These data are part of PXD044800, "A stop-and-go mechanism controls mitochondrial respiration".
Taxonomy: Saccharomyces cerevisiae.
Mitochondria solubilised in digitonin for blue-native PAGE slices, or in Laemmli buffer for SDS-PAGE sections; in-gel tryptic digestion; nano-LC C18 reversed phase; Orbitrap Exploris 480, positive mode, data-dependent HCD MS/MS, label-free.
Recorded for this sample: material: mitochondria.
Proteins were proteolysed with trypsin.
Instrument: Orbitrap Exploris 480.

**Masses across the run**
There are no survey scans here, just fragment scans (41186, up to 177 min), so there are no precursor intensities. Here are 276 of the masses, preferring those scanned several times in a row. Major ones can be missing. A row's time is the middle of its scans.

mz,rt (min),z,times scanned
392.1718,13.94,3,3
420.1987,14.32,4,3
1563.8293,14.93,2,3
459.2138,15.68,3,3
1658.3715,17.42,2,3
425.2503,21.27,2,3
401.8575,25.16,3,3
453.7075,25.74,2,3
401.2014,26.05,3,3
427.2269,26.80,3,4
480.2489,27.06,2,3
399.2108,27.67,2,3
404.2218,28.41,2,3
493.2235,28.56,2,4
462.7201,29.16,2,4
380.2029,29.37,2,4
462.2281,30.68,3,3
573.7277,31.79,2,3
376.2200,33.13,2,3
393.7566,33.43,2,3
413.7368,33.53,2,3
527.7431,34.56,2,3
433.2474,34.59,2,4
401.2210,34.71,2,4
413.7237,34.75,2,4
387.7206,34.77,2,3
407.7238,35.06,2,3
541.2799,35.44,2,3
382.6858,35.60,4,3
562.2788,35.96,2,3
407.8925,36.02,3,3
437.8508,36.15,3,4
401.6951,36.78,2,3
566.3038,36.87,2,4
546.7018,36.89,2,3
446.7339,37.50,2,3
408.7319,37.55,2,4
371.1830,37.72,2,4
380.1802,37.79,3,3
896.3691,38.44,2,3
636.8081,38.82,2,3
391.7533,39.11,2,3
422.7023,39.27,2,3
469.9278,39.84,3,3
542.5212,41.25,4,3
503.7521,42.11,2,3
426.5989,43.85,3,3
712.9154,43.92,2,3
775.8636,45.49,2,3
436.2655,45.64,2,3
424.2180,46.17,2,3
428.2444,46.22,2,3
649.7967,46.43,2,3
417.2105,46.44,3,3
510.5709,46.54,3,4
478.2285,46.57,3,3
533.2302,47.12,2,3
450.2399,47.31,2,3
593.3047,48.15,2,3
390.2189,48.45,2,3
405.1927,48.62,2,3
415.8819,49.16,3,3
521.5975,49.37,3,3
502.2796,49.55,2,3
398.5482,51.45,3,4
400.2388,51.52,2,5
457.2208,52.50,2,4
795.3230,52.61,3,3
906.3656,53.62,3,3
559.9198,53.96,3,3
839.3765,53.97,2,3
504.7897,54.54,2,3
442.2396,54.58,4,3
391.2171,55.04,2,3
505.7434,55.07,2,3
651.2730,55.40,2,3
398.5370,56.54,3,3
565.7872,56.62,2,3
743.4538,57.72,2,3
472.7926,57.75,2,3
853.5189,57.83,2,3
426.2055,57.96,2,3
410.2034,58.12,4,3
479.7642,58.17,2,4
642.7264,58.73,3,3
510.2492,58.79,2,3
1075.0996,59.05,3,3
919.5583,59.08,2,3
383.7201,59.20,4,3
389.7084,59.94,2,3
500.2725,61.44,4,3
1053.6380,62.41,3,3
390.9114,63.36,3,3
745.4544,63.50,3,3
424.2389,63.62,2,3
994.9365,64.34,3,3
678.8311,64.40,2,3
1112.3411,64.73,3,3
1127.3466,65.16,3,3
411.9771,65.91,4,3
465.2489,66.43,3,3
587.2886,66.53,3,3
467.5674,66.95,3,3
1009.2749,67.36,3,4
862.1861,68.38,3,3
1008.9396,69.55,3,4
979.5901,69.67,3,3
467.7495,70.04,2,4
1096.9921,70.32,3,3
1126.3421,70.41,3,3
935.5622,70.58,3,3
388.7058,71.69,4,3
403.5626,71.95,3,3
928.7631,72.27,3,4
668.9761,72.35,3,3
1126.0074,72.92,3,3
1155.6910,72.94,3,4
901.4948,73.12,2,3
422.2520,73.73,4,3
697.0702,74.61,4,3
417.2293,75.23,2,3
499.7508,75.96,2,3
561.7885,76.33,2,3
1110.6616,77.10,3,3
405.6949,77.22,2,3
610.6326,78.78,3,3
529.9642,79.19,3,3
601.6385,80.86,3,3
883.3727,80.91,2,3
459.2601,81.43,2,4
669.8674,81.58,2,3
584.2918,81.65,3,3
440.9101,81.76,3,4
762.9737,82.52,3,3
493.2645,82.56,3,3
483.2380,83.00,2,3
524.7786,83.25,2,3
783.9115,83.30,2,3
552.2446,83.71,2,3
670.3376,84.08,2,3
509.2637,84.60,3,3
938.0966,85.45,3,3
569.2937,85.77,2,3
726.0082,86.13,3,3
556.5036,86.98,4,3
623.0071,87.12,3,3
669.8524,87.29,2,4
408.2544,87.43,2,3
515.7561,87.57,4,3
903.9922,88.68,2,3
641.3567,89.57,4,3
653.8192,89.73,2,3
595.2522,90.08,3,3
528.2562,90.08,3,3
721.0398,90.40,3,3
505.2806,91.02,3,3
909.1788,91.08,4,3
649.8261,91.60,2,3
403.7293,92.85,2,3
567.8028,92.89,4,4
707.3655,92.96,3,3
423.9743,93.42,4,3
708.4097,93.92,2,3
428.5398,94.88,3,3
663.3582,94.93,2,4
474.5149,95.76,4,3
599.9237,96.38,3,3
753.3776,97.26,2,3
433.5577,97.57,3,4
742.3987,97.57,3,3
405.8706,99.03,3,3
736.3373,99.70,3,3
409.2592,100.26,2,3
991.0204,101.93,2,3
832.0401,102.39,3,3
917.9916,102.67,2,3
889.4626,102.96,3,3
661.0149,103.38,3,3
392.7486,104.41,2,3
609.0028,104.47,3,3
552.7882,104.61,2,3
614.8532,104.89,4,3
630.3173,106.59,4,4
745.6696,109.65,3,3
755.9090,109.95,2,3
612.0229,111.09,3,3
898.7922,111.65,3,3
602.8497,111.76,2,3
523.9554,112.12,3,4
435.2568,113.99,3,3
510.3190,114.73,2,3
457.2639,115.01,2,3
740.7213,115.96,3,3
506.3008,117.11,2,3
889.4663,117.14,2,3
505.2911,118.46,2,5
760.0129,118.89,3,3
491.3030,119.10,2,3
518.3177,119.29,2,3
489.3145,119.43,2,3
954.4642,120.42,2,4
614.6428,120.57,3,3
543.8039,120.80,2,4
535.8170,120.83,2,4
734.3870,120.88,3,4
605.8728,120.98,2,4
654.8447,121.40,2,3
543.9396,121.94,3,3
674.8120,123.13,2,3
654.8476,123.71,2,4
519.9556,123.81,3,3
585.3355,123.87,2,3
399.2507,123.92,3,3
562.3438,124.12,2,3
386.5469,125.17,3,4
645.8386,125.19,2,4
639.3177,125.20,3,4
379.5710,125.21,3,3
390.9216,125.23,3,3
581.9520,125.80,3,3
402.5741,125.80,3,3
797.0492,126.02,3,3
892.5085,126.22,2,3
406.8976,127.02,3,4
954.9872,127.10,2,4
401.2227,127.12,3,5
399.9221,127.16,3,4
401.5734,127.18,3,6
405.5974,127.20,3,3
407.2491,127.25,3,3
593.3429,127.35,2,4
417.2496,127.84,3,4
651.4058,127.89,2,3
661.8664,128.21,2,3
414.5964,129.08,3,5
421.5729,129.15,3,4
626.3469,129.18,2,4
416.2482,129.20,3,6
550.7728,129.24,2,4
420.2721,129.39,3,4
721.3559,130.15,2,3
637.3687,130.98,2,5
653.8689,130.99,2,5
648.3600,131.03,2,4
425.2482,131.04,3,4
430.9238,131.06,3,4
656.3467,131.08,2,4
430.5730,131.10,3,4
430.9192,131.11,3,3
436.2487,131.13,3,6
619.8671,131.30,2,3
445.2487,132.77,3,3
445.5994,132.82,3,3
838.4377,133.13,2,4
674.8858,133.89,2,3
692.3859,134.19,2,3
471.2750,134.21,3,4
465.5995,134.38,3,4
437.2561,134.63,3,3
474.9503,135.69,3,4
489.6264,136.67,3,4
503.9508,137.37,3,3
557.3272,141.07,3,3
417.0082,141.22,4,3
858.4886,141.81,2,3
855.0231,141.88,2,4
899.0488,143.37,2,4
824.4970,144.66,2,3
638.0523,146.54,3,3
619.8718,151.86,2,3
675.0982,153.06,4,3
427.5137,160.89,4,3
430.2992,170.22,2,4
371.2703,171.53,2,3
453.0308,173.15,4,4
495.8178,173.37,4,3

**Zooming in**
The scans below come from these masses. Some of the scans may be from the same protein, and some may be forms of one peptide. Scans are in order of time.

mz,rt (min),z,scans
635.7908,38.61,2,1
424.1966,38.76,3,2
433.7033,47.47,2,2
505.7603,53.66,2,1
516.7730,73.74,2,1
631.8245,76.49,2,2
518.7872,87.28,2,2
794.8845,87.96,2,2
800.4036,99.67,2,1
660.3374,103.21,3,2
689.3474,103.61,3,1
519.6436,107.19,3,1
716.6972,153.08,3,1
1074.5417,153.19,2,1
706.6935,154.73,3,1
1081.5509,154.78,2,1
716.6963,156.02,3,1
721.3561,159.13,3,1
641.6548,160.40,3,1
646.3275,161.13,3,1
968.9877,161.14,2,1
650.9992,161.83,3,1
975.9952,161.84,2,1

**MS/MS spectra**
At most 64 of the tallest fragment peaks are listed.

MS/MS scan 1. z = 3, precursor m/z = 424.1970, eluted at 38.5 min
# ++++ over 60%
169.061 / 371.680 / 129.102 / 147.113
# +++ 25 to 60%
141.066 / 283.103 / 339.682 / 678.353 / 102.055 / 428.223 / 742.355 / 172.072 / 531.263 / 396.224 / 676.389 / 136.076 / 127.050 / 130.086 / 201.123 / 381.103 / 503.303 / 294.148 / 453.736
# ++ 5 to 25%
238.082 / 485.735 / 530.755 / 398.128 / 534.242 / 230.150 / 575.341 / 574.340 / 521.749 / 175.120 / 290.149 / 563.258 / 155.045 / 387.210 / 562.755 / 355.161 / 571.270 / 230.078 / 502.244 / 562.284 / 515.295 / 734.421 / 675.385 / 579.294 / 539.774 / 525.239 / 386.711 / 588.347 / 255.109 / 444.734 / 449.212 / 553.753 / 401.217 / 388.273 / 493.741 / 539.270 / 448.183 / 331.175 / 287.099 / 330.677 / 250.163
Assigned peaks: y1 +K 147.11, y2 +M[Oxidation] 294.15, y4 +RE 579.29, y4(2+) 290.15, y5 +Y 742.36, y5(2+) 371.68, y6(2+) +L 428.22, y7(2+) +D 485.74, y9(2+) +GN 571.27, y1-H2O 129.10, y1-NH3 130.09, y2-CH4SO 230.15, y4-CH4SO 515.30, y5-CH4SO 678.35, y5-CH4SO(2+) 339.68, y6-CH4SO(2+) 396.22, y7-CH4SO(2+) 453.74, y8-NH3(2+) 534.24, y9-CH4SO(2+) 539.27, y9-NH3(2+) 562.76, b2-H2O 169.06, b3-H2O 283.10, b4-H2O 398.13, a1 102.06, int. GND 287.10, int. YRE 449.21, imm(Y) 136.08, y9-CH4SO(2+) 13C 539.77, y9-NH3(2+) 13C 563.26
Shortlist:
1. EGNDLYREM[Oxidation]K	almost certain, 99%
Protein: ATP synthase subunit beta, mitochondrial (ATP2, P00830)

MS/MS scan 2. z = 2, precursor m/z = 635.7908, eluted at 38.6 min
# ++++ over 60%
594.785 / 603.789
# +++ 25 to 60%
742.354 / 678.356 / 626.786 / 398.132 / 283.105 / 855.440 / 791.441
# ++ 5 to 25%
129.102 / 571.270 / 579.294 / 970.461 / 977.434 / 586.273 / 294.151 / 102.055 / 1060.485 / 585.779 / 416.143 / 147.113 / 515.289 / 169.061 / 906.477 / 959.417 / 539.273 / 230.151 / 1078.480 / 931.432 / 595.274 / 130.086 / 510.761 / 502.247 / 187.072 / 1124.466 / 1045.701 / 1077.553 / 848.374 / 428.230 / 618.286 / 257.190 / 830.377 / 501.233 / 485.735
The same neutral mass as scan 1, in a different charge state and at about the same time. Shared peaks include that scan's y1, y2, y4, y5, y6(2+), y7(2+) and y9(2+).
Assigned peaks: y1 +K 147.11, y2 +M[Oxidation] 294.15, y4 +RE 579.29, y5 +Y 742.35, y6 +L 855.44, y6(2+) 428.23, y7 +D 970.46, y7(2+) 485.74, y9(2+) +GN 571.27, b2 +EG 187.07, b4 +ND 416.14, b7 +LYR 848.37, b8 +E 977.43, b9 +M[Oxidation] 1124.47, y1-H2O 129.10, y1-NH3 130.09, y2-CH4SO 230.15, y5-CH4SO 678.36, y6-CH4SO 791.44, y9-CH4SO(2+) 539.27, b2-H2O 169.06, b3-H2O 283.11, b4-H2O 398.13, b7-H2O 830.38, b8-H2O 959.42, a1 102.06, parent-CH4SO(2+) 603.79, parent-H2O(2+) 626.79
Shortlist:
1. EGNDLYREM[Oxidation]K	almost certain, 99%
Protein: ATP synthase subunit beta, mitochondrial (ATP2, P00830)

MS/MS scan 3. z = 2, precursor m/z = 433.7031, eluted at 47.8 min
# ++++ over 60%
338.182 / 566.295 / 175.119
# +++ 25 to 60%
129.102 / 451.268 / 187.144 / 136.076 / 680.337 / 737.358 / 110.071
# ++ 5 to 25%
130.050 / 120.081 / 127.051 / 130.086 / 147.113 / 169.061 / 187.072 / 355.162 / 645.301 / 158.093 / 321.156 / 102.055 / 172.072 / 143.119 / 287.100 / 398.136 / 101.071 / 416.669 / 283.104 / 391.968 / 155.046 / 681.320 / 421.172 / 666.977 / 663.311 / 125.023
Relative to scan 2, the neutral mass is about 404.18 Da lighter. Shared peaks include scan 2's b2. Shifted by that mass: scan 2's y4 to 175.12 (y1 here), y5 to 338.18 (y2 here), y6 to 451.27 (y3 here), y7 to 566.30 (y4 here).
Assigned peaks: y1 +R 175.12, y2 +Y 338.18, y3 +L 451.27, y4 +D 566.30, y5 +N 680.34, y6 +G 737.36, b2 +EG 187.07, y1-NH3 158.09, y2-NH3 321.16, y5-NH3 663.31, b2-H2O 169.06, b3-H2O 283.10, a1 102.06, int. GN 172.07, int. GND 287.10, imm(Y) 136.08
Shortlist:
1. EGNDLYR	almost certain, 99%
Protein: ATP synthase subunit beta, mitochondrial (ATP2, P00830)

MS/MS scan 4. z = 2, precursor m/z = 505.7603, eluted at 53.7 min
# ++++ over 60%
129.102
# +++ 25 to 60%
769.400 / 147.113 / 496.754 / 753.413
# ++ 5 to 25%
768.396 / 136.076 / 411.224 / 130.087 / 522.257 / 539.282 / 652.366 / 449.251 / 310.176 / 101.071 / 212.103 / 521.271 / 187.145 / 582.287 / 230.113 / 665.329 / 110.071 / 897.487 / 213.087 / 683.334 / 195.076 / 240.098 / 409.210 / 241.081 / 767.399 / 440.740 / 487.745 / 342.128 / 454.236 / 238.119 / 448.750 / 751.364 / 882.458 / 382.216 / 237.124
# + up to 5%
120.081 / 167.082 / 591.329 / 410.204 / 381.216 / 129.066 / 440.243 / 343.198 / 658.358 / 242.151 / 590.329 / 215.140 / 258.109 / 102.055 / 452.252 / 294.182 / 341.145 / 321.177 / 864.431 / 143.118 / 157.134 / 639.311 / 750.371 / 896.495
Assigned peaks: y1 +K 147.11, y2 +Y 310.18, y3 +T 411.22, y4 +Q 539.28, y5 +L 652.37, y6 +T 753.41, y7 +E 882.46, b2 +QE 258.11, y1-H2O 129.10, y1-NH3 130.09, y4-H2O 521.27, y4-NH3 522.26, b2-H2O 240.10, b2-NH3 241.08, b3-H2O 341.15, b3-NH3 342.13, b5-H2O 582.29, b6-H2O 683.33, a1 101.07, a2 230.11, parent-H2O(2+) 496.75, int. TL-CO 187.15, int. TL 215.14, int. LQ 242.15, int. TLQ 343.20, imm(E) 102.06, imm(Y) 136.08
Shortlist:
1. QETLQTYK	almost certain, 99%
Protein: ATP synthase subunit beta, mitochondrial (ATP2, P00830)

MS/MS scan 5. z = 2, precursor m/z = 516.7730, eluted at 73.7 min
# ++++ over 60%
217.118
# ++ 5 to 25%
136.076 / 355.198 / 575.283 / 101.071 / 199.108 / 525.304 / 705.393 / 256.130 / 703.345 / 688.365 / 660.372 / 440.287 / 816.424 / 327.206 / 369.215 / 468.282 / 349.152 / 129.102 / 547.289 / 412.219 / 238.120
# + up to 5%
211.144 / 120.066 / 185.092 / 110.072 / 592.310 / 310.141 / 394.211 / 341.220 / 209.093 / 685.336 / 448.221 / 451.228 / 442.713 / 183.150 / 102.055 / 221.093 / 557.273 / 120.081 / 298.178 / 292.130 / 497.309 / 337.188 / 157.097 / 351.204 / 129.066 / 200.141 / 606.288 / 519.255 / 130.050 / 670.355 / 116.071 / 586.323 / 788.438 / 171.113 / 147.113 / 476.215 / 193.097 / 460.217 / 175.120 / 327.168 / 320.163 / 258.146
Assigned peaks: y1 +T 120.07, y2 +P 217.12, b2 +IP 211.14, b3 +S 298.18, b4 +A 369.22, b5 +V 468.28, b6 +G 525.30, b7 +Y 688.37, b8 +Q 816.42, y1-H2O 102.06, y2-H2O 199.11, y3-H2O 327.17, b4-H2O 351.20, b7-H2O 670.36, a2 183.15, a4 341.22, a5 440.29, a6 497.31, a7 660.37, int. VG-CO 129.10, int. VG 157.10, int. AV 171.11, int. PS 185.09, int. GY-CO 193.10, int. GY 221.09, int. PSA-H2O 238.12, int. PSA 256.13, int. SAV 258.15, int. YQ 292.13, int. VGY 320.16, int. GYQ 349.15, int. PSAV 355.20, int. PSAVG 412.22, int. VGYQ 448.22, int. PSAVGY 575.28, imm(Q) 101.07, imm(Y) 136.08
Shortlist:
1. IPSAVGYQPT	almost certain, 99%
Protein: ATP synthase subunit beta, mitochondrial (ATP2, P00830)

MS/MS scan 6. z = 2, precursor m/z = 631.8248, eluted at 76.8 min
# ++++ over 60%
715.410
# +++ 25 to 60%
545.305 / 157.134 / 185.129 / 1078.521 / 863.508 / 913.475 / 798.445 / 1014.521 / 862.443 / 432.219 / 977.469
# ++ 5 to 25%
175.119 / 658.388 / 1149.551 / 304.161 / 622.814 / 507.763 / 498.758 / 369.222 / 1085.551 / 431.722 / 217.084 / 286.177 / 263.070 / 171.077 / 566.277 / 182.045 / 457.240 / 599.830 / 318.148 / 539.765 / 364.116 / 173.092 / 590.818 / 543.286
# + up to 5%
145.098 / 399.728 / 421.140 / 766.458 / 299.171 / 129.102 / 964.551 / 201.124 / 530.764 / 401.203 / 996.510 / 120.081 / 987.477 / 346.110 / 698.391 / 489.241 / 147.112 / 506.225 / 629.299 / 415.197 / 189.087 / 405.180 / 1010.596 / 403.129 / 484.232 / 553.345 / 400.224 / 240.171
Assigned peaks: y1 +R 175.12, y2 +E 304.16, y3 +Q 432.22, y4 +L 545.31, y5 +L 658.39, y6 +G 715.41, y7 +M[Oxidation] 862.44, y7(2+) 431.72, y8 +D 977.47, y8(2+) 489.24, y9 +T 1078.52, y9(2+) 539.77, y10 +A 1149.55, b2 +LA 185.13, b3 +T 286.18, b4 +D 401.20, y3-NH3 415.20, y6-NH3 698.39, y7-CH4SO 798.45, y7-CH4SO(2+) 399.73, y8-CH4SO 913.48, y8-CH4SO(2+) 457.24, y9-CH4SO 1014.52, y9-CH4SO(2+) 507.76, y9-H2O(2+) 530.76, y10-CH4SO 1085.55, y10-H2O(2+) 566.28, a2 157.13, parent-H2O(2+) 622.81, int. AT-CO 145.10, int. AT 173.09, int. TD-CO 189.09, int. TD 217.08, int. DM[Oxidation] 263.07, int. M[Oxidation]GL 318.15, int. TDM[Oxidation] 364.12, int. TDM[Oxidation]G 421.14
Shortlist:
1. LATDM[Oxidation]GLLQER	almost certain, 99%
Protein: ATP synthase subunit beta, mitochondrial (ATP2, P00830)

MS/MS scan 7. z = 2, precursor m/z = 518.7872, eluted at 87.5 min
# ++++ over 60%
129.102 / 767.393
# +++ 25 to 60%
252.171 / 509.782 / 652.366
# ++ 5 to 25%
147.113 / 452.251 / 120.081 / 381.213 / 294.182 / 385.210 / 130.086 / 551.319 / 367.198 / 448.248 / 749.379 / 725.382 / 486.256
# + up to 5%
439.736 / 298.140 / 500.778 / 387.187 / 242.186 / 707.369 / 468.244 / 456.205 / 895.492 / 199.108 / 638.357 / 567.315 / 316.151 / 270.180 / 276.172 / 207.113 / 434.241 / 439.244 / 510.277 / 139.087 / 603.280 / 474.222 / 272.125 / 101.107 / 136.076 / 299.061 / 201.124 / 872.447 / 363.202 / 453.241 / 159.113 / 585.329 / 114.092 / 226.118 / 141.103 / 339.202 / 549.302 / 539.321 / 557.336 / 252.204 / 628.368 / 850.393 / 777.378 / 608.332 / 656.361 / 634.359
Assigned peaks: y1 +K 147.11, y2 +F 294.18, y3 +S 381.21, y4 +A 452.25, y5 +V 551.32, y6 +T 652.37, y7 +D 767.39, y8 +K 895.49, y8(2+) 448.25, b2 +[Formyl]-LK 270.18, b3 +D 385.21, b4 +T 486.26, b5 +V 585.33, b6 +A 656.36, y1-H2O 129.10, y1-NH3 130.09, y2-H2O 276.17, y3-H2O 363.20, y4-H2O 434.24, y6-H2O 634.36, y7-H2O 749.38, y8-H2O(2+) 439.24, y8-NH3(2+) 439.74, b2-H2O 252.17, b3-H2O 367.20, b4-H2O 468.24, b5-H2O 567.32, b6-H2O 638.36, b7-H2O 725.38, b8-H2O 872.45, a1 114.09, a2 242.19, a6 628.37, parent-H2O(2+) 509.78, parent-NH3(2+) 510.28, int. TV 201.12, int. DTV-H2O 298.14, int. DTV 316.15, int. DTVA 387.19, imm(K) 101.11, imm(F) 120.08
Shortlist:
1. [Formyl]-LKDTVASFK	highly likely, 90%
Protein: ATP synthase subunit beta, mitochondrial (ATP2, P00830)

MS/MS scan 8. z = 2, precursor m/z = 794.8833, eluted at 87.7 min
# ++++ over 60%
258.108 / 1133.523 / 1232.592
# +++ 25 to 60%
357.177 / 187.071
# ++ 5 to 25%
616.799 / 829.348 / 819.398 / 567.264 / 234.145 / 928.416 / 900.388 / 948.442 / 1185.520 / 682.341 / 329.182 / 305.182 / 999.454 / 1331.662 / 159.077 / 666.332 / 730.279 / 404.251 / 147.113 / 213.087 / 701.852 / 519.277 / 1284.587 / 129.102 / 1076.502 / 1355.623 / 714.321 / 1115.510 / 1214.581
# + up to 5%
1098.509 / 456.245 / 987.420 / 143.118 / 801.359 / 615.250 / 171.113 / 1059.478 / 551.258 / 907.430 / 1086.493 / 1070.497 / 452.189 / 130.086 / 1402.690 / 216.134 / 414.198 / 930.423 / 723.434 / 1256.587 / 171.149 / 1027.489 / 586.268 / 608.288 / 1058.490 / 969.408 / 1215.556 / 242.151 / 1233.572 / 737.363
Assigned peaks: y1 +K 147.11, y2 +S 234.15, y3 +A 305.18, y4 +V 404.25, y5 +D 519.28, y6 +Y 682.34, y7 +H 819.40, y8 +E 948.44, y9 +Q 1076.50, y10 +G 1133.52, y10(2+) 567.26, y11 +V 1232.59, y11(2+) 616.80, y12 +V 1331.66, y12(2+) 666.33, y13 +A 1402.69, y13(2+) 701.85, b2 +DA 187.07, b3 +A 258.11, b4 +V 357.18, b5 +V 456.25, b9 907.43, b10 +Y 1070.50, b11 +D 1185.52, b12 +V 1284.59, b13 +A 1355.62, y1-H2O 129.10, y1-NH3 130.09, y2-H2O 216.13, y8-H2O 930.42, y9-H2O 1058.49, y9-NH3 1059.48, y10-H2O 1115.51, y11-H2O 1214.58, y11-NH3 1215.56, y11-NH3(2+) 608.29, a2 159.08, a4 329.18, a12 1256.59, int. AV-CO 143.12, int. AV 171.11, int. AAV 242.15, int. VGQE 414.20, int. GQEH 452.19
Shortlist:
1. DAAVVGQEHYDVASK	almost certain, 99%
Protein: ATP synthase subunit beta, mitochondrial (ATP2, P00830)

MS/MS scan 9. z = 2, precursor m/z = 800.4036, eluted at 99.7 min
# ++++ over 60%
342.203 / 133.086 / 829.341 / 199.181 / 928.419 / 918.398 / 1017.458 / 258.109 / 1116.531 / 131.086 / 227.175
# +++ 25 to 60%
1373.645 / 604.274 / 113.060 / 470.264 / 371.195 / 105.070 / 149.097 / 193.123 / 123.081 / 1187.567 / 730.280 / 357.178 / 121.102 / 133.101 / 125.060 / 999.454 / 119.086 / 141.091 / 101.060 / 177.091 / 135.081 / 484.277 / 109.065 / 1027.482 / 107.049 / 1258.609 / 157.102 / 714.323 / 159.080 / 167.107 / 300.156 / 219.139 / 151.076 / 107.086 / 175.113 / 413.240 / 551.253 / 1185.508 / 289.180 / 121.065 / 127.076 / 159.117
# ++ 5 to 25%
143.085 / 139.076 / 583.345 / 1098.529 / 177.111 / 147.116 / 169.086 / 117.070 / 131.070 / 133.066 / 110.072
Assigned peaks: y5 604.27, y8 +GQE 918.40, y9 +V 1017.46, y10 +V 1116.53, y11 +A 1187.57, y12 +A 1258.61, y13 +D 1373.65, b2 +LL 227.18, b3 +D 342.20, b4 +A 413.24, b5 +A 484.28, b6 +V 583.35, y9-H2O 999.45, y10-H2O 1098.53, a2 199.18, int. DAA 258.11, int. LDA 300.16, int. DAAV 357.18, int. LDAA 371.20, imm(H) 110.07
Shortlist:
1. LLDAAVVGQEHYDVA	almost certain, 99%
Protein: ATP synthase subunit beta, mitochondrial (ATP2, P00830)

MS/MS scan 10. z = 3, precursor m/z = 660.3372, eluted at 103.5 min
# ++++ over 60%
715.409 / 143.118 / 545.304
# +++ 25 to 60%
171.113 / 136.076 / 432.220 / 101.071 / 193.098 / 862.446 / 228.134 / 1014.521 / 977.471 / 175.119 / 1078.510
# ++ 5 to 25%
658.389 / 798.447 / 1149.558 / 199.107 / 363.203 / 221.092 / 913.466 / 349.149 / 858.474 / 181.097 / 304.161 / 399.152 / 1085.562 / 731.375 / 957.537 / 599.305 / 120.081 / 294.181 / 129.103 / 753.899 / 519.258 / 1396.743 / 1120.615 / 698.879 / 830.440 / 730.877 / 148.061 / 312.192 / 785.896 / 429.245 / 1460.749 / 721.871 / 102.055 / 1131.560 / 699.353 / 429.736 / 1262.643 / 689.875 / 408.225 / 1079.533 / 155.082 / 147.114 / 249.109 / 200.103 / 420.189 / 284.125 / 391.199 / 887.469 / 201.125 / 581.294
Compared with scan 6, the neutral mass is about 716.35 Da heavier. The peaks in common include scan 6's y2, y3, y4, y5, y6, y7, y8 and y10.
Assigned peaks: y1 +R 175.12, y2 +E 304.16, y3 +Q 432.22, y4 +L 545.30, y5 +L 658.39, y6 +G 715.41, y7 +M[Oxidation] 862.45, y8 +D 977.47, y10 +AT 1149.56, y11 +L 1262.64, y13 +PT 1460.75, y13(2+) 730.88, b2 +AV 171.11, b3 +G 228.13, b4 +Y 391.20, b5 +Q 519.26, b8 +PTL 830.44, y7-CH4SO 798.45, y9-CH4SO 1014.52, y10-CH4SO 1085.56, y13-CH4SO 1396.74, y13-CH4SO(2+) 698.88, y13-H2O(2+) 721.87, y14-H2O(2+) 785.90, b7-H2O 699.35, a2 143.12, a4 363.20, int. PT-H2O 181.10, int. GY-CO 193.10, int. PT 199.11, int. GY 221.09, int. PTL-H2O 294.18, int. PTL 312.19, int. GYQ 349.15, int. PTLATD 599.31, imm(Q) 101.07, imm(E) 102.06, imm(Y) 136.08, y13(2+) 13C 731.38
Shortlist:
1. AVGYQPTLATDM[Oxidation]GLLQER	almost certain, 99%
Protein: ATP synthase subunit beta, mitochondrial (ATP2, P00830)

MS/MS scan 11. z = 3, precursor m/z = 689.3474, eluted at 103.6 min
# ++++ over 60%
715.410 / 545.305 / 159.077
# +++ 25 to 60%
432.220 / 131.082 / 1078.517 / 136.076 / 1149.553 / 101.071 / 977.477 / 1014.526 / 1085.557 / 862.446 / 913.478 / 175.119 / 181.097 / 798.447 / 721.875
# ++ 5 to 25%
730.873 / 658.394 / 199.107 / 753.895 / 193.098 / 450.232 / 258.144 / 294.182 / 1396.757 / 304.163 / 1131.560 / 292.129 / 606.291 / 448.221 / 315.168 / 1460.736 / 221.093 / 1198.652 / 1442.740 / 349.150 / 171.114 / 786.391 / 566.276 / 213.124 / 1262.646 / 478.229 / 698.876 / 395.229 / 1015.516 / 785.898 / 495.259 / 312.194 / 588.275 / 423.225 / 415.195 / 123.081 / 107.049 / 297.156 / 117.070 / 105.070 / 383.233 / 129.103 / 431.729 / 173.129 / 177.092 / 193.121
Against scan 10, this peptide measures about 87.03 Da heavier. The peaks in common include that scan's y5, y6, y7, y8, y10, y11, y13 and y13(2+). Shifted by that mass: scan 10's b2 to 258.14 (b3 here), b3 to 315.17 (b4 here), b4 to 478.23 (b5 here), b5 to 606.29 (b6 here).
Assigned peaks: y1 +R 175.12, y2 +E 304.16, y3 +Q 432.22, y4 +L 545.31, y5 +L 658.39, y6 +G 715.41, y7 +M[Oxidation] 862.45, y7(2+) 431.73, y8 +D 977.48, y9 +T 1078.52, y10 +A 1149.55, y11 +L 1262.65, y13 +PT 1460.74, y13(2+) 730.87, b2 +SA 159.08, b3 +V 258.14, b4 +G 315.17, b5 +Y 478.23, b6 +Q 606.29, y3-NH3 415.20, y7-CH4SO 798.45, y8-CH4SO 913.48, y9-CH4SO 1014.53, y10-CH4SO 1085.56, y10-H2O 1131.56, y10-H2O(2+) 566.28, y13-H2O 1442.74, y13-CH4SO(2+) 698.88, y13-H2O(2+) 721.88, y14-H2O(2+) 785.90, b4-H2O 297.16, b6-H2O 588.28, b8-H2O 786.39, a2 131.08, a5 450.23, int. AV 171.11, int. PT-H2O 181.10, int. GY-CO 193.10, int. PT 199.11, int. GY 221.09, int. YQ 292.13, int. PTL-H2O 294.18, int. PTL 312.19, int. GYQ 349.15, int. VGYQ 448.22, imm(Q) 101.07, imm(Y) 136.08
Shortlist:
1. SAVGYQPTLATDM[Oxidation]GLLQER	almost certain, 99%
Protein: ATP synthase subunit beta, mitochondrial (ATP2, P00830)

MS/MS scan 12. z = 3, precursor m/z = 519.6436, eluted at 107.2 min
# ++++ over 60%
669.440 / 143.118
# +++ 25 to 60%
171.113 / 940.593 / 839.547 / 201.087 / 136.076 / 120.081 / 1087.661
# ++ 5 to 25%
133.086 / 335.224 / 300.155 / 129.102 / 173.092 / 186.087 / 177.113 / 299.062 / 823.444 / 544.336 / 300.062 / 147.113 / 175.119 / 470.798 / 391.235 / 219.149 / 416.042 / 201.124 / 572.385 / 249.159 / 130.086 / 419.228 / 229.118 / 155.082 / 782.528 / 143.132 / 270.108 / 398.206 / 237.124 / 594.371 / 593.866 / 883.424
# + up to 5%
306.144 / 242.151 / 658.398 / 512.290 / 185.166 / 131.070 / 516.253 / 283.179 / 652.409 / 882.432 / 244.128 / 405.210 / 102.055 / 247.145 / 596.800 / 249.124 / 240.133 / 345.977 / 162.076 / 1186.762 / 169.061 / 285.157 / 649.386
Assigned peaks: y1 +R 175.12, y5 572.39, y6 +P 669.44, y6(2+) 335.22, y7 +I 782.53, y8 +G 839.55, y9 +T 940.59, y9(2+) 470.80, y10 +F 1087.66, y10(2+) 544.34, y11(2+) +V 593.87, y12(2+) +E 658.40, b2 +AV 171.11, b3 +A 242.15, y6-NH3 652.41, y12-H2O(2+) 649.39, a2 143.12, int. PG 155.08, int. AE-CO 173.09, int. AE 201.09, int. EV-CO 201.12, int. VF-CO 219.15, int. EV 229.12, int. VF 247.15, int. FT 249.12, int. PGK 283.18, int. VAE 300.16, int. FTG 306.14, int. FTGI 419.23, imm(E) 102.06, imm(F) 120.08, y11(2+) 13C 594.37
Shortlist:
1. AVAEVFTGIPGKLVR	almost certain, 99%
Protein: ATP synthase subunit beta, mitochondrial (ATP2, P00830)

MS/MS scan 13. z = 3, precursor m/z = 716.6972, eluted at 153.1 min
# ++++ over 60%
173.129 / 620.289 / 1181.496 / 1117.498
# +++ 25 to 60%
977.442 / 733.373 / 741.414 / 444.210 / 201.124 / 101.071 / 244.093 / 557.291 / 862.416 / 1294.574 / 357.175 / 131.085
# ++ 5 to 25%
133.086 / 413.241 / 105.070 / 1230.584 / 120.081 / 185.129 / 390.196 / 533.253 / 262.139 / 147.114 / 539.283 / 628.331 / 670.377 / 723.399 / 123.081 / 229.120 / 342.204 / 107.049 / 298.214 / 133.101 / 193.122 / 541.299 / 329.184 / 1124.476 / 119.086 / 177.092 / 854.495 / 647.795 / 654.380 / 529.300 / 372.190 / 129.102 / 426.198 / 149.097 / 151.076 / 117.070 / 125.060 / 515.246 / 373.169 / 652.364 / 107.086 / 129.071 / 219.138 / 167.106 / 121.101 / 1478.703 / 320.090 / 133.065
Assigned peaks: y1 +K 147.11, y2 +D 262.14, y3 +Q 390.20, y4 +E[Methyl] 533.25, y5 +S 620.29, y6 +L 733.37, y7 +E 862.42, y8 +D 977.44, y9 +M[Oxidation] 1124.48, y10 +G 1181.50, y11 +L 1294.57, y11(2+) 647.80, y13 +AI 1478.70, b2 +SL 201.12, b3 +Q 329.18, b4 +D 444.21, b5 +I 557.29, b6 +I 670.38, b7 +A 741.41, b8 +I 854.50, y1-H2O 129.10, y3-H2O 372.19, y3-NH3 373.17, y4-H2O 515.25, y10-CH4SO 1117.50, y11-CH4SO 1230.58, b4-H2O 426.20, b5-H2O 539.28, b6-H2O 652.36, b7-H2O 723.40, a2 173.13, a5 529.30, int. IA 185.13, int. DI 229.12, int. QD 244.09, int. IIA 298.21, int. GM[Oxidation]D 320.09, int. DII 342.20, int. LQD 357.18, int. DIIA 413.24, imm(Q) 101.07
Shortlist:
1. SLQDIIAILGM[Oxidation]DELSE[Methyl]QDK	highly likely, 90%
Protein: ATP synthase subunit beta, mitochondrial (ATP2, P00830)

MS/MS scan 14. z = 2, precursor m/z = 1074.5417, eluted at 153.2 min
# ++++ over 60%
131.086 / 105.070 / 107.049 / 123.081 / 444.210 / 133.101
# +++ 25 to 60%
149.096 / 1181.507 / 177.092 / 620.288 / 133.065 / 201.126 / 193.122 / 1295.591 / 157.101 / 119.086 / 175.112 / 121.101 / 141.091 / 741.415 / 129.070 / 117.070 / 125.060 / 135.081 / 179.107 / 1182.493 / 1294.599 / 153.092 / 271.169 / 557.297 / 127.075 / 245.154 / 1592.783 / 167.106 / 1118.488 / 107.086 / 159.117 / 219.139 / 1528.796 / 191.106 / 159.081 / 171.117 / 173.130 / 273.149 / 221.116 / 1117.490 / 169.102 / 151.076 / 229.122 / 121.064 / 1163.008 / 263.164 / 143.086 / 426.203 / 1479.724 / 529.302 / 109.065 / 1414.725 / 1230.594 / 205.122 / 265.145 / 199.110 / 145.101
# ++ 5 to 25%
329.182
Assigned peaks: y5 620.29, y10 1181.51, y11 +L 1294.60, b2 +SL 201.13, b3 +Q 329.18, b4 +D 444.21, b5 +I 557.30, b7 +IA 741.42, b14 1528.80, y11-CH4SO 1230.59, b4-H2O 426.20, a2 173.13, a5 529.30
Shortlist:
1. SLQDIIAILGM[Oxidation]DELSE[Methyl]QDK	less likely, 25%
2. SLQDIIAILGM[Oxidation]DELSEQD[Methyl]K	less likely, 10%
3. something unlisted	more likely than not, 65%
The fragments leave the site open.
Protein: ATP synthase subunit beta, mitochondrial (ATP2, P00830), if the peptide is right

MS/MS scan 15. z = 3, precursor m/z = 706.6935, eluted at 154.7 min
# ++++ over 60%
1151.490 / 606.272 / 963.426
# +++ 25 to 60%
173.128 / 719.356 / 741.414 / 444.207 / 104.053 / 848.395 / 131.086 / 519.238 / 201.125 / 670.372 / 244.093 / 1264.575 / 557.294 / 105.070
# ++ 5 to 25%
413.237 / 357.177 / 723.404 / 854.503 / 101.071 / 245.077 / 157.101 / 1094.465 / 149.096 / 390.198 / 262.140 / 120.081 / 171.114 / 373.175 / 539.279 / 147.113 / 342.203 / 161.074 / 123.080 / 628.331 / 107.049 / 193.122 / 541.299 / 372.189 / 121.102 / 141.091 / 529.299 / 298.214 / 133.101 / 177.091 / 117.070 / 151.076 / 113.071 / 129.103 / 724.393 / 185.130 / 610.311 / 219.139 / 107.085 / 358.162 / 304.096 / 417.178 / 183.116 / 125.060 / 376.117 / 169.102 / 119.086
Relative to scan 13, this peptide measures about 30.01 Da lighter. Shared peaks include that scan's b4, b5, b6, b7, b8, y1, y2 and y3. Moved by the same mass: that scan's y9 to 1094.47, y10 to 1151.49, y11 to 1264.58.
Assigned peaks: y1 +K 147.11, y2 +D 262.14, y3 +Q 390.20, y4 +E 519.24, y5 +S 606.27, y6 +L 719.36, y7 +E 848.40, y8 +D 963.43, y9 +M 1094.47, y10 +G 1151.49, y11 +L 1264.58, b2 +SL 201.13, b4 +QD 444.21, b5 +I 557.29, b6 +I 670.37, b7 +A 741.41, b8 +I 854.50, y1-H2O 129.10, y3-H2O 372.19, y3-NH3 373.18, b5-H2O 539.28, b7-H2O 723.40, b7-NH3 724.39, a2 173.13, a5 529.30, int. LG 171.11, int. IA 185.13, int. QD 244.09, int. DE 245.08, int. IIA 298.21, int. GMD 304.10, int. DII 342.20, int. LQD 357.18, int. DEL 358.16, int. MDE 376.12, int. DIIA 413.24, int. LGMD 417.18, imm(Q) 101.07, imm(M) 104.05
Shortlist:
1. SLQDIIAILGMDELSEQDK	almost certain, 99%
Protein: ATP synthase subunit beta, mitochondrial (ATP2, P00830)

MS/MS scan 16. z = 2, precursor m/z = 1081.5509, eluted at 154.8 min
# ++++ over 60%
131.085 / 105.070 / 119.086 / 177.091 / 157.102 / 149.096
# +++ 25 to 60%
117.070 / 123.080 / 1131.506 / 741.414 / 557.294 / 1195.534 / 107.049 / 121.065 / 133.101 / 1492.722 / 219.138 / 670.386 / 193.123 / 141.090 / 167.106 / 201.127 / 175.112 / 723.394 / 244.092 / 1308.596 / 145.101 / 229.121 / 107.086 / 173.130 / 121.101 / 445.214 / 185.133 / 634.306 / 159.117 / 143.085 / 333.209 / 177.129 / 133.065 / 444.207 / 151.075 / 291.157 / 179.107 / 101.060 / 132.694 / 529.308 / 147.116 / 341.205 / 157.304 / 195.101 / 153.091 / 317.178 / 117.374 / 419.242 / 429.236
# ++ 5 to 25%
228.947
Assigned peaks: none made
Shortlist: not identified

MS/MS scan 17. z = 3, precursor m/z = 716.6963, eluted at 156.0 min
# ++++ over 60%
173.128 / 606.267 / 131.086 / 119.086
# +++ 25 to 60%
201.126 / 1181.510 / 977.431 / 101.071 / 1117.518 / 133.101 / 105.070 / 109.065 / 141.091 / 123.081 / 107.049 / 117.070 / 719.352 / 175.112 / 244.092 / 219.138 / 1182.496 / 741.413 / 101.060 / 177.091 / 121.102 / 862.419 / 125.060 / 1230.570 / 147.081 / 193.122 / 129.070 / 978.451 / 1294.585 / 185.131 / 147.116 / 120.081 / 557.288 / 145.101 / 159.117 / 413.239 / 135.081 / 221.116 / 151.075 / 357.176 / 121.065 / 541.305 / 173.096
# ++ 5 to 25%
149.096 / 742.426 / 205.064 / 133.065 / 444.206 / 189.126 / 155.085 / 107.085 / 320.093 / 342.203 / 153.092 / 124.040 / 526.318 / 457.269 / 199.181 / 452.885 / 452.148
The same precursor as scan 13, but 3 min later. A modification may sit on another residue here, which would move the fragments between the two sites. The peaks in common include scan 13's b2, b4, b5, b7, y7, y8, y10 and y11.
Assigned peaks: y5 606.27, y6 +L 719.35, y7 +E[Methyl] 862.42, y8 +D 977.43, y10 +GM[Oxidation] 1181.51, y11 +L 1294.59, b2 +SL 201.13, b4 +QD 444.21, b5 +I 557.29, b7 +IA 741.41, a2 173.13, int. GM[Oxidation]D 320.09, int. DII 342.20, int. LQD 357.18, int. DIIA 413.24, imm(Q) 101.07
Shortlist:
1. SLQDIIAILGM[Oxidation]DE[Methyl]LSEQDK	highly likely, 85%
2. SLQDIIAILGM[Oxidation]D[Methyl]ELSEQDK	less likely, 5%
The fragments leave the site open.
Protein: ATP synthase subunit beta, mitochondrial (ATP2, P00830)

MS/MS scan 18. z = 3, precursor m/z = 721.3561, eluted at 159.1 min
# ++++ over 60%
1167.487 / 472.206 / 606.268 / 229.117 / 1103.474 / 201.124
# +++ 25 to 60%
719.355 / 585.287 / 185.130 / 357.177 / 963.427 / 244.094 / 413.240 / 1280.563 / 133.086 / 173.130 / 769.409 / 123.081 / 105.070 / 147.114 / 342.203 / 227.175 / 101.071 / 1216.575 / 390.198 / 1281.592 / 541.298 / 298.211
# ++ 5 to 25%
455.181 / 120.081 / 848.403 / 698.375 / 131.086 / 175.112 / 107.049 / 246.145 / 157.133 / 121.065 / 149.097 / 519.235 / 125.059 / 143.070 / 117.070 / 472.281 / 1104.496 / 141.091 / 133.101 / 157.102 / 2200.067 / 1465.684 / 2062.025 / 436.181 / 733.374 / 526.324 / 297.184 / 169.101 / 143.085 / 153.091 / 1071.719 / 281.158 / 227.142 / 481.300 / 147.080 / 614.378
Against scan 15, this peptide measures about 43.99 Da heavier. Shared peaks include that scan's y1, y3, y4, y5, y6, y7 and y8.
Assigned peaks: y1 +K 147.11, y3 +QD 390.20, y4 +E 519.24, y5 +S 606.27, y6 +L 719.36, y7 +E 848.40, y8 +D 963.43, y10 +GM[Oxidation] 1167.49, y11 +L 1280.56, b2 +[Formyl]-SL 229.12, b3 +Q 357.18, b4 +D 472.21, b5 +I 585.29, b6 +I 698.38, b7 +A 769.41, y11-CH4SO 1216.58, b4-NH3 455.18, a2 201.12, int. IA-CO 157.13, int. IA 185.13, int. II 227.18, int. QD 244.09, int. IIA 298.21, int. DII 342.20, int. DIIA 413.24, imm(Q) 101.07
Shortlist:
1. [Formyl]-SLQDIIAILGM[Oxidation]DELSEQDK	highly likely, 85%
2. something unlisted	less likely, 15%
Protein: ATP synthase subunit beta, mitochondrial (ATP2, P00830)

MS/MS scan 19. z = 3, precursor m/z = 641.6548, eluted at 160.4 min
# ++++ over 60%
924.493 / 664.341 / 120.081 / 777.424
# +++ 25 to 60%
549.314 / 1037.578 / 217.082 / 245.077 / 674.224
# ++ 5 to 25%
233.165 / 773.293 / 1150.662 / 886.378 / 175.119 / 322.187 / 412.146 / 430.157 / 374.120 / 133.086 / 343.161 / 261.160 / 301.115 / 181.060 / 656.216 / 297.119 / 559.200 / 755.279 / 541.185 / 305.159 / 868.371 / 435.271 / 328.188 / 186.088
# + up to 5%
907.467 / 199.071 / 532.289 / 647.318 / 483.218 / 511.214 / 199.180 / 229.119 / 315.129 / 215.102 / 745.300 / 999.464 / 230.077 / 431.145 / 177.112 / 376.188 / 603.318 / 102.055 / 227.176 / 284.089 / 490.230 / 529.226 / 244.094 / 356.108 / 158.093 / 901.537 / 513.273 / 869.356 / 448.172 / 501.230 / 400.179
Assigned peaks: y1 +R 175.12, y2 +F 322.19, y3 +I 435.27, y4 +N 549.31, y5 +D 664.34, y6 +I 777.42, y7 +F 924.49, y8 +L 1037.58, y9 +L 1150.66, b2 +DE 245.08, b3 +E 374.12, b4 +G 431.15, b5 +Q 559.20, b6 +D 674.22, b7 +V 773.29, b8 +L 886.38, b9 +L 999.46, y1-NH3 158.09, y2-NH3 305.16, y4-NH3 532.29, y5-NH3 647.32, y7-NH3 907.47, b3-H2O 356.11, b5-H2O 541.19, b6-H2O 656.22, b7-H2O 755.28, b8-H2O 868.37, b8-NH3 869.36, a2 217.08, a7 745.30, int. GQ 186.09, int. LL-CO 199.18, int. DV 215.10, int. LL 227.18, int. ID 229.12, int. DN 230.08, int. LF-CO 233.17, int. QD 244.09, int. LF 261.16, int. EGQ-H2O 297.12, int. GQD 301.12, int. EGQ 315.13, int. DVL 328.19, int. QDV 343.16, int. FID 376.19, int. EGQD 430.16, int. FIDN 490.23, imm(E) 102.06, imm(F) 120.08
Shortlist:
1. DEEGQDVLLFIDNIFR	almost certain, 99%
Protein: ATP synthase subunit beta, mitochondrial (ATP2, P00830)

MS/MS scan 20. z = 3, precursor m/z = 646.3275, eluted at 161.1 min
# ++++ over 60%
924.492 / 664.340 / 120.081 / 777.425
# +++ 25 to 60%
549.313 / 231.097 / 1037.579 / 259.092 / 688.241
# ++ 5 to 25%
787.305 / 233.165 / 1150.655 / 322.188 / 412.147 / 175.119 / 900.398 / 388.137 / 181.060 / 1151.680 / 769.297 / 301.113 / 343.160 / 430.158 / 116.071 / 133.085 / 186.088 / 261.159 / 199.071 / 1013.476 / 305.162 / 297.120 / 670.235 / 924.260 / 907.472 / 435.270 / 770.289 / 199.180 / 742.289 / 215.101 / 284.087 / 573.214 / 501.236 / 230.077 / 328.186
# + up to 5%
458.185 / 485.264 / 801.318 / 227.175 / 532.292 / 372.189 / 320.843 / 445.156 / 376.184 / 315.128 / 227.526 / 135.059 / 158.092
Assigned peaks: none made
Shortlist: no reliable match

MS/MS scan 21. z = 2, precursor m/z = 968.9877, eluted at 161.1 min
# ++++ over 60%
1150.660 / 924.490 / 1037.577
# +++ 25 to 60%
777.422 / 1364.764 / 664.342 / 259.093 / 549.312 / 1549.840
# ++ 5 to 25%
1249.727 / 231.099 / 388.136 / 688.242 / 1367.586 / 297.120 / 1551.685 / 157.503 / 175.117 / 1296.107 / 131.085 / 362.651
Assigned peaks: none made
Shortlist: none found

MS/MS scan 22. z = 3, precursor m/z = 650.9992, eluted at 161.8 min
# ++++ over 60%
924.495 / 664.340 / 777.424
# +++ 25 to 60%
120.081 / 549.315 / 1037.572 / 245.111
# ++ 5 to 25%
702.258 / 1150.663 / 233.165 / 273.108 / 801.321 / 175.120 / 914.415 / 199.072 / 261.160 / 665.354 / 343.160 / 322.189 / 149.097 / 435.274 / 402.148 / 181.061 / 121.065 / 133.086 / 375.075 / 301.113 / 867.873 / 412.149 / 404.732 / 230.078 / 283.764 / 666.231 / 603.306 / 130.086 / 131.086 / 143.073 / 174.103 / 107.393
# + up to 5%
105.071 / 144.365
Assigned peaks: none made
Shortlist: unidentified

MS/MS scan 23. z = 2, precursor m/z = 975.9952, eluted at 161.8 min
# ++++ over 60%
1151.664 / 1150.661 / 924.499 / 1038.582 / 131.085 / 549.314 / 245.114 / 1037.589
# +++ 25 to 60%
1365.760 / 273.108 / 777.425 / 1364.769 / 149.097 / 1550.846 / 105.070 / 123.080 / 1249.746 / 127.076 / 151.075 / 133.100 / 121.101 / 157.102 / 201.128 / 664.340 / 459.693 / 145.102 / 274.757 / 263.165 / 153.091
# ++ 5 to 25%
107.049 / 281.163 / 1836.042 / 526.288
Assigned peaks: none made
Shortlist: no reliable match

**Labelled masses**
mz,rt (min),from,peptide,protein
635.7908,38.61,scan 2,EGNDLYREM[Oxidation]K,ATP2
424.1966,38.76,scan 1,EGNDLYREM[Oxidation]K,ATP2
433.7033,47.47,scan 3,EGNDLYR,ATP2
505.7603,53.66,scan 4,QETLQTYK,ATP2
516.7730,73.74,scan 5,IPSAVGYQPT,ATP2
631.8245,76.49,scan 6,LATDM[Oxidation]GLLQER,ATP2
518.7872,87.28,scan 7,[Formyl]-LKDTVASFK,ATP2
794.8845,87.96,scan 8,DAAVVGQEHYDVASK,ATP2
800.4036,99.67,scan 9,LLDAAVVGQEHYDVA,ATP2
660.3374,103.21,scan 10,AVGYQPTLATDM[Oxidation]GLLQER,ATP2
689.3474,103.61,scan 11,SAVGYQPTLATDM[Oxidation]GLLQER,ATP2
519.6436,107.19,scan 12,AVAEVFTGIPGKLVR,ATP2
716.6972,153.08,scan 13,SLQDIIAILGM[Oxidation]DELSE[Methyl]QDK,ATP2
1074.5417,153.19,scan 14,SLQDIIAILGM[Oxidation]DELSE[Methyl]QDK (only a guess),"ATP2, if the peptide is right"
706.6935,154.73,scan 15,SLQDIIAILGMDELSEQDK,ATP2
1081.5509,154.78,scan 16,unknown,-
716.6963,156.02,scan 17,SLQDIIAILGM[Oxidation]DE[Methyl]LSEQDK (site uncertain),ATP2
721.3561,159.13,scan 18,[Formyl]-SLQDIIAILGM[Oxidation]DELSEQDK,ATP2
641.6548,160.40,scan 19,DEEGQDVLLFIDNIFR,ATP2
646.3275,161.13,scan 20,unknown,-
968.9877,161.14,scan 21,unknown,-
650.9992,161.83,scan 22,unknown,-
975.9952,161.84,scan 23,unknown,-

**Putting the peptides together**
- Scans 1, 2, 3, 4, 5, 6, 7, 8, 9, 10, 11, 12, 13, 15, 17, 18 and 19: 13 peptides of ATP synthase subunit beta, mitochondrial (ATP2, P00830). These scans cover residues 226-235, 278-293, 308-328, 390-406, 408-434 and 452-475 of its 511 residues. Scan 14 may belong here too.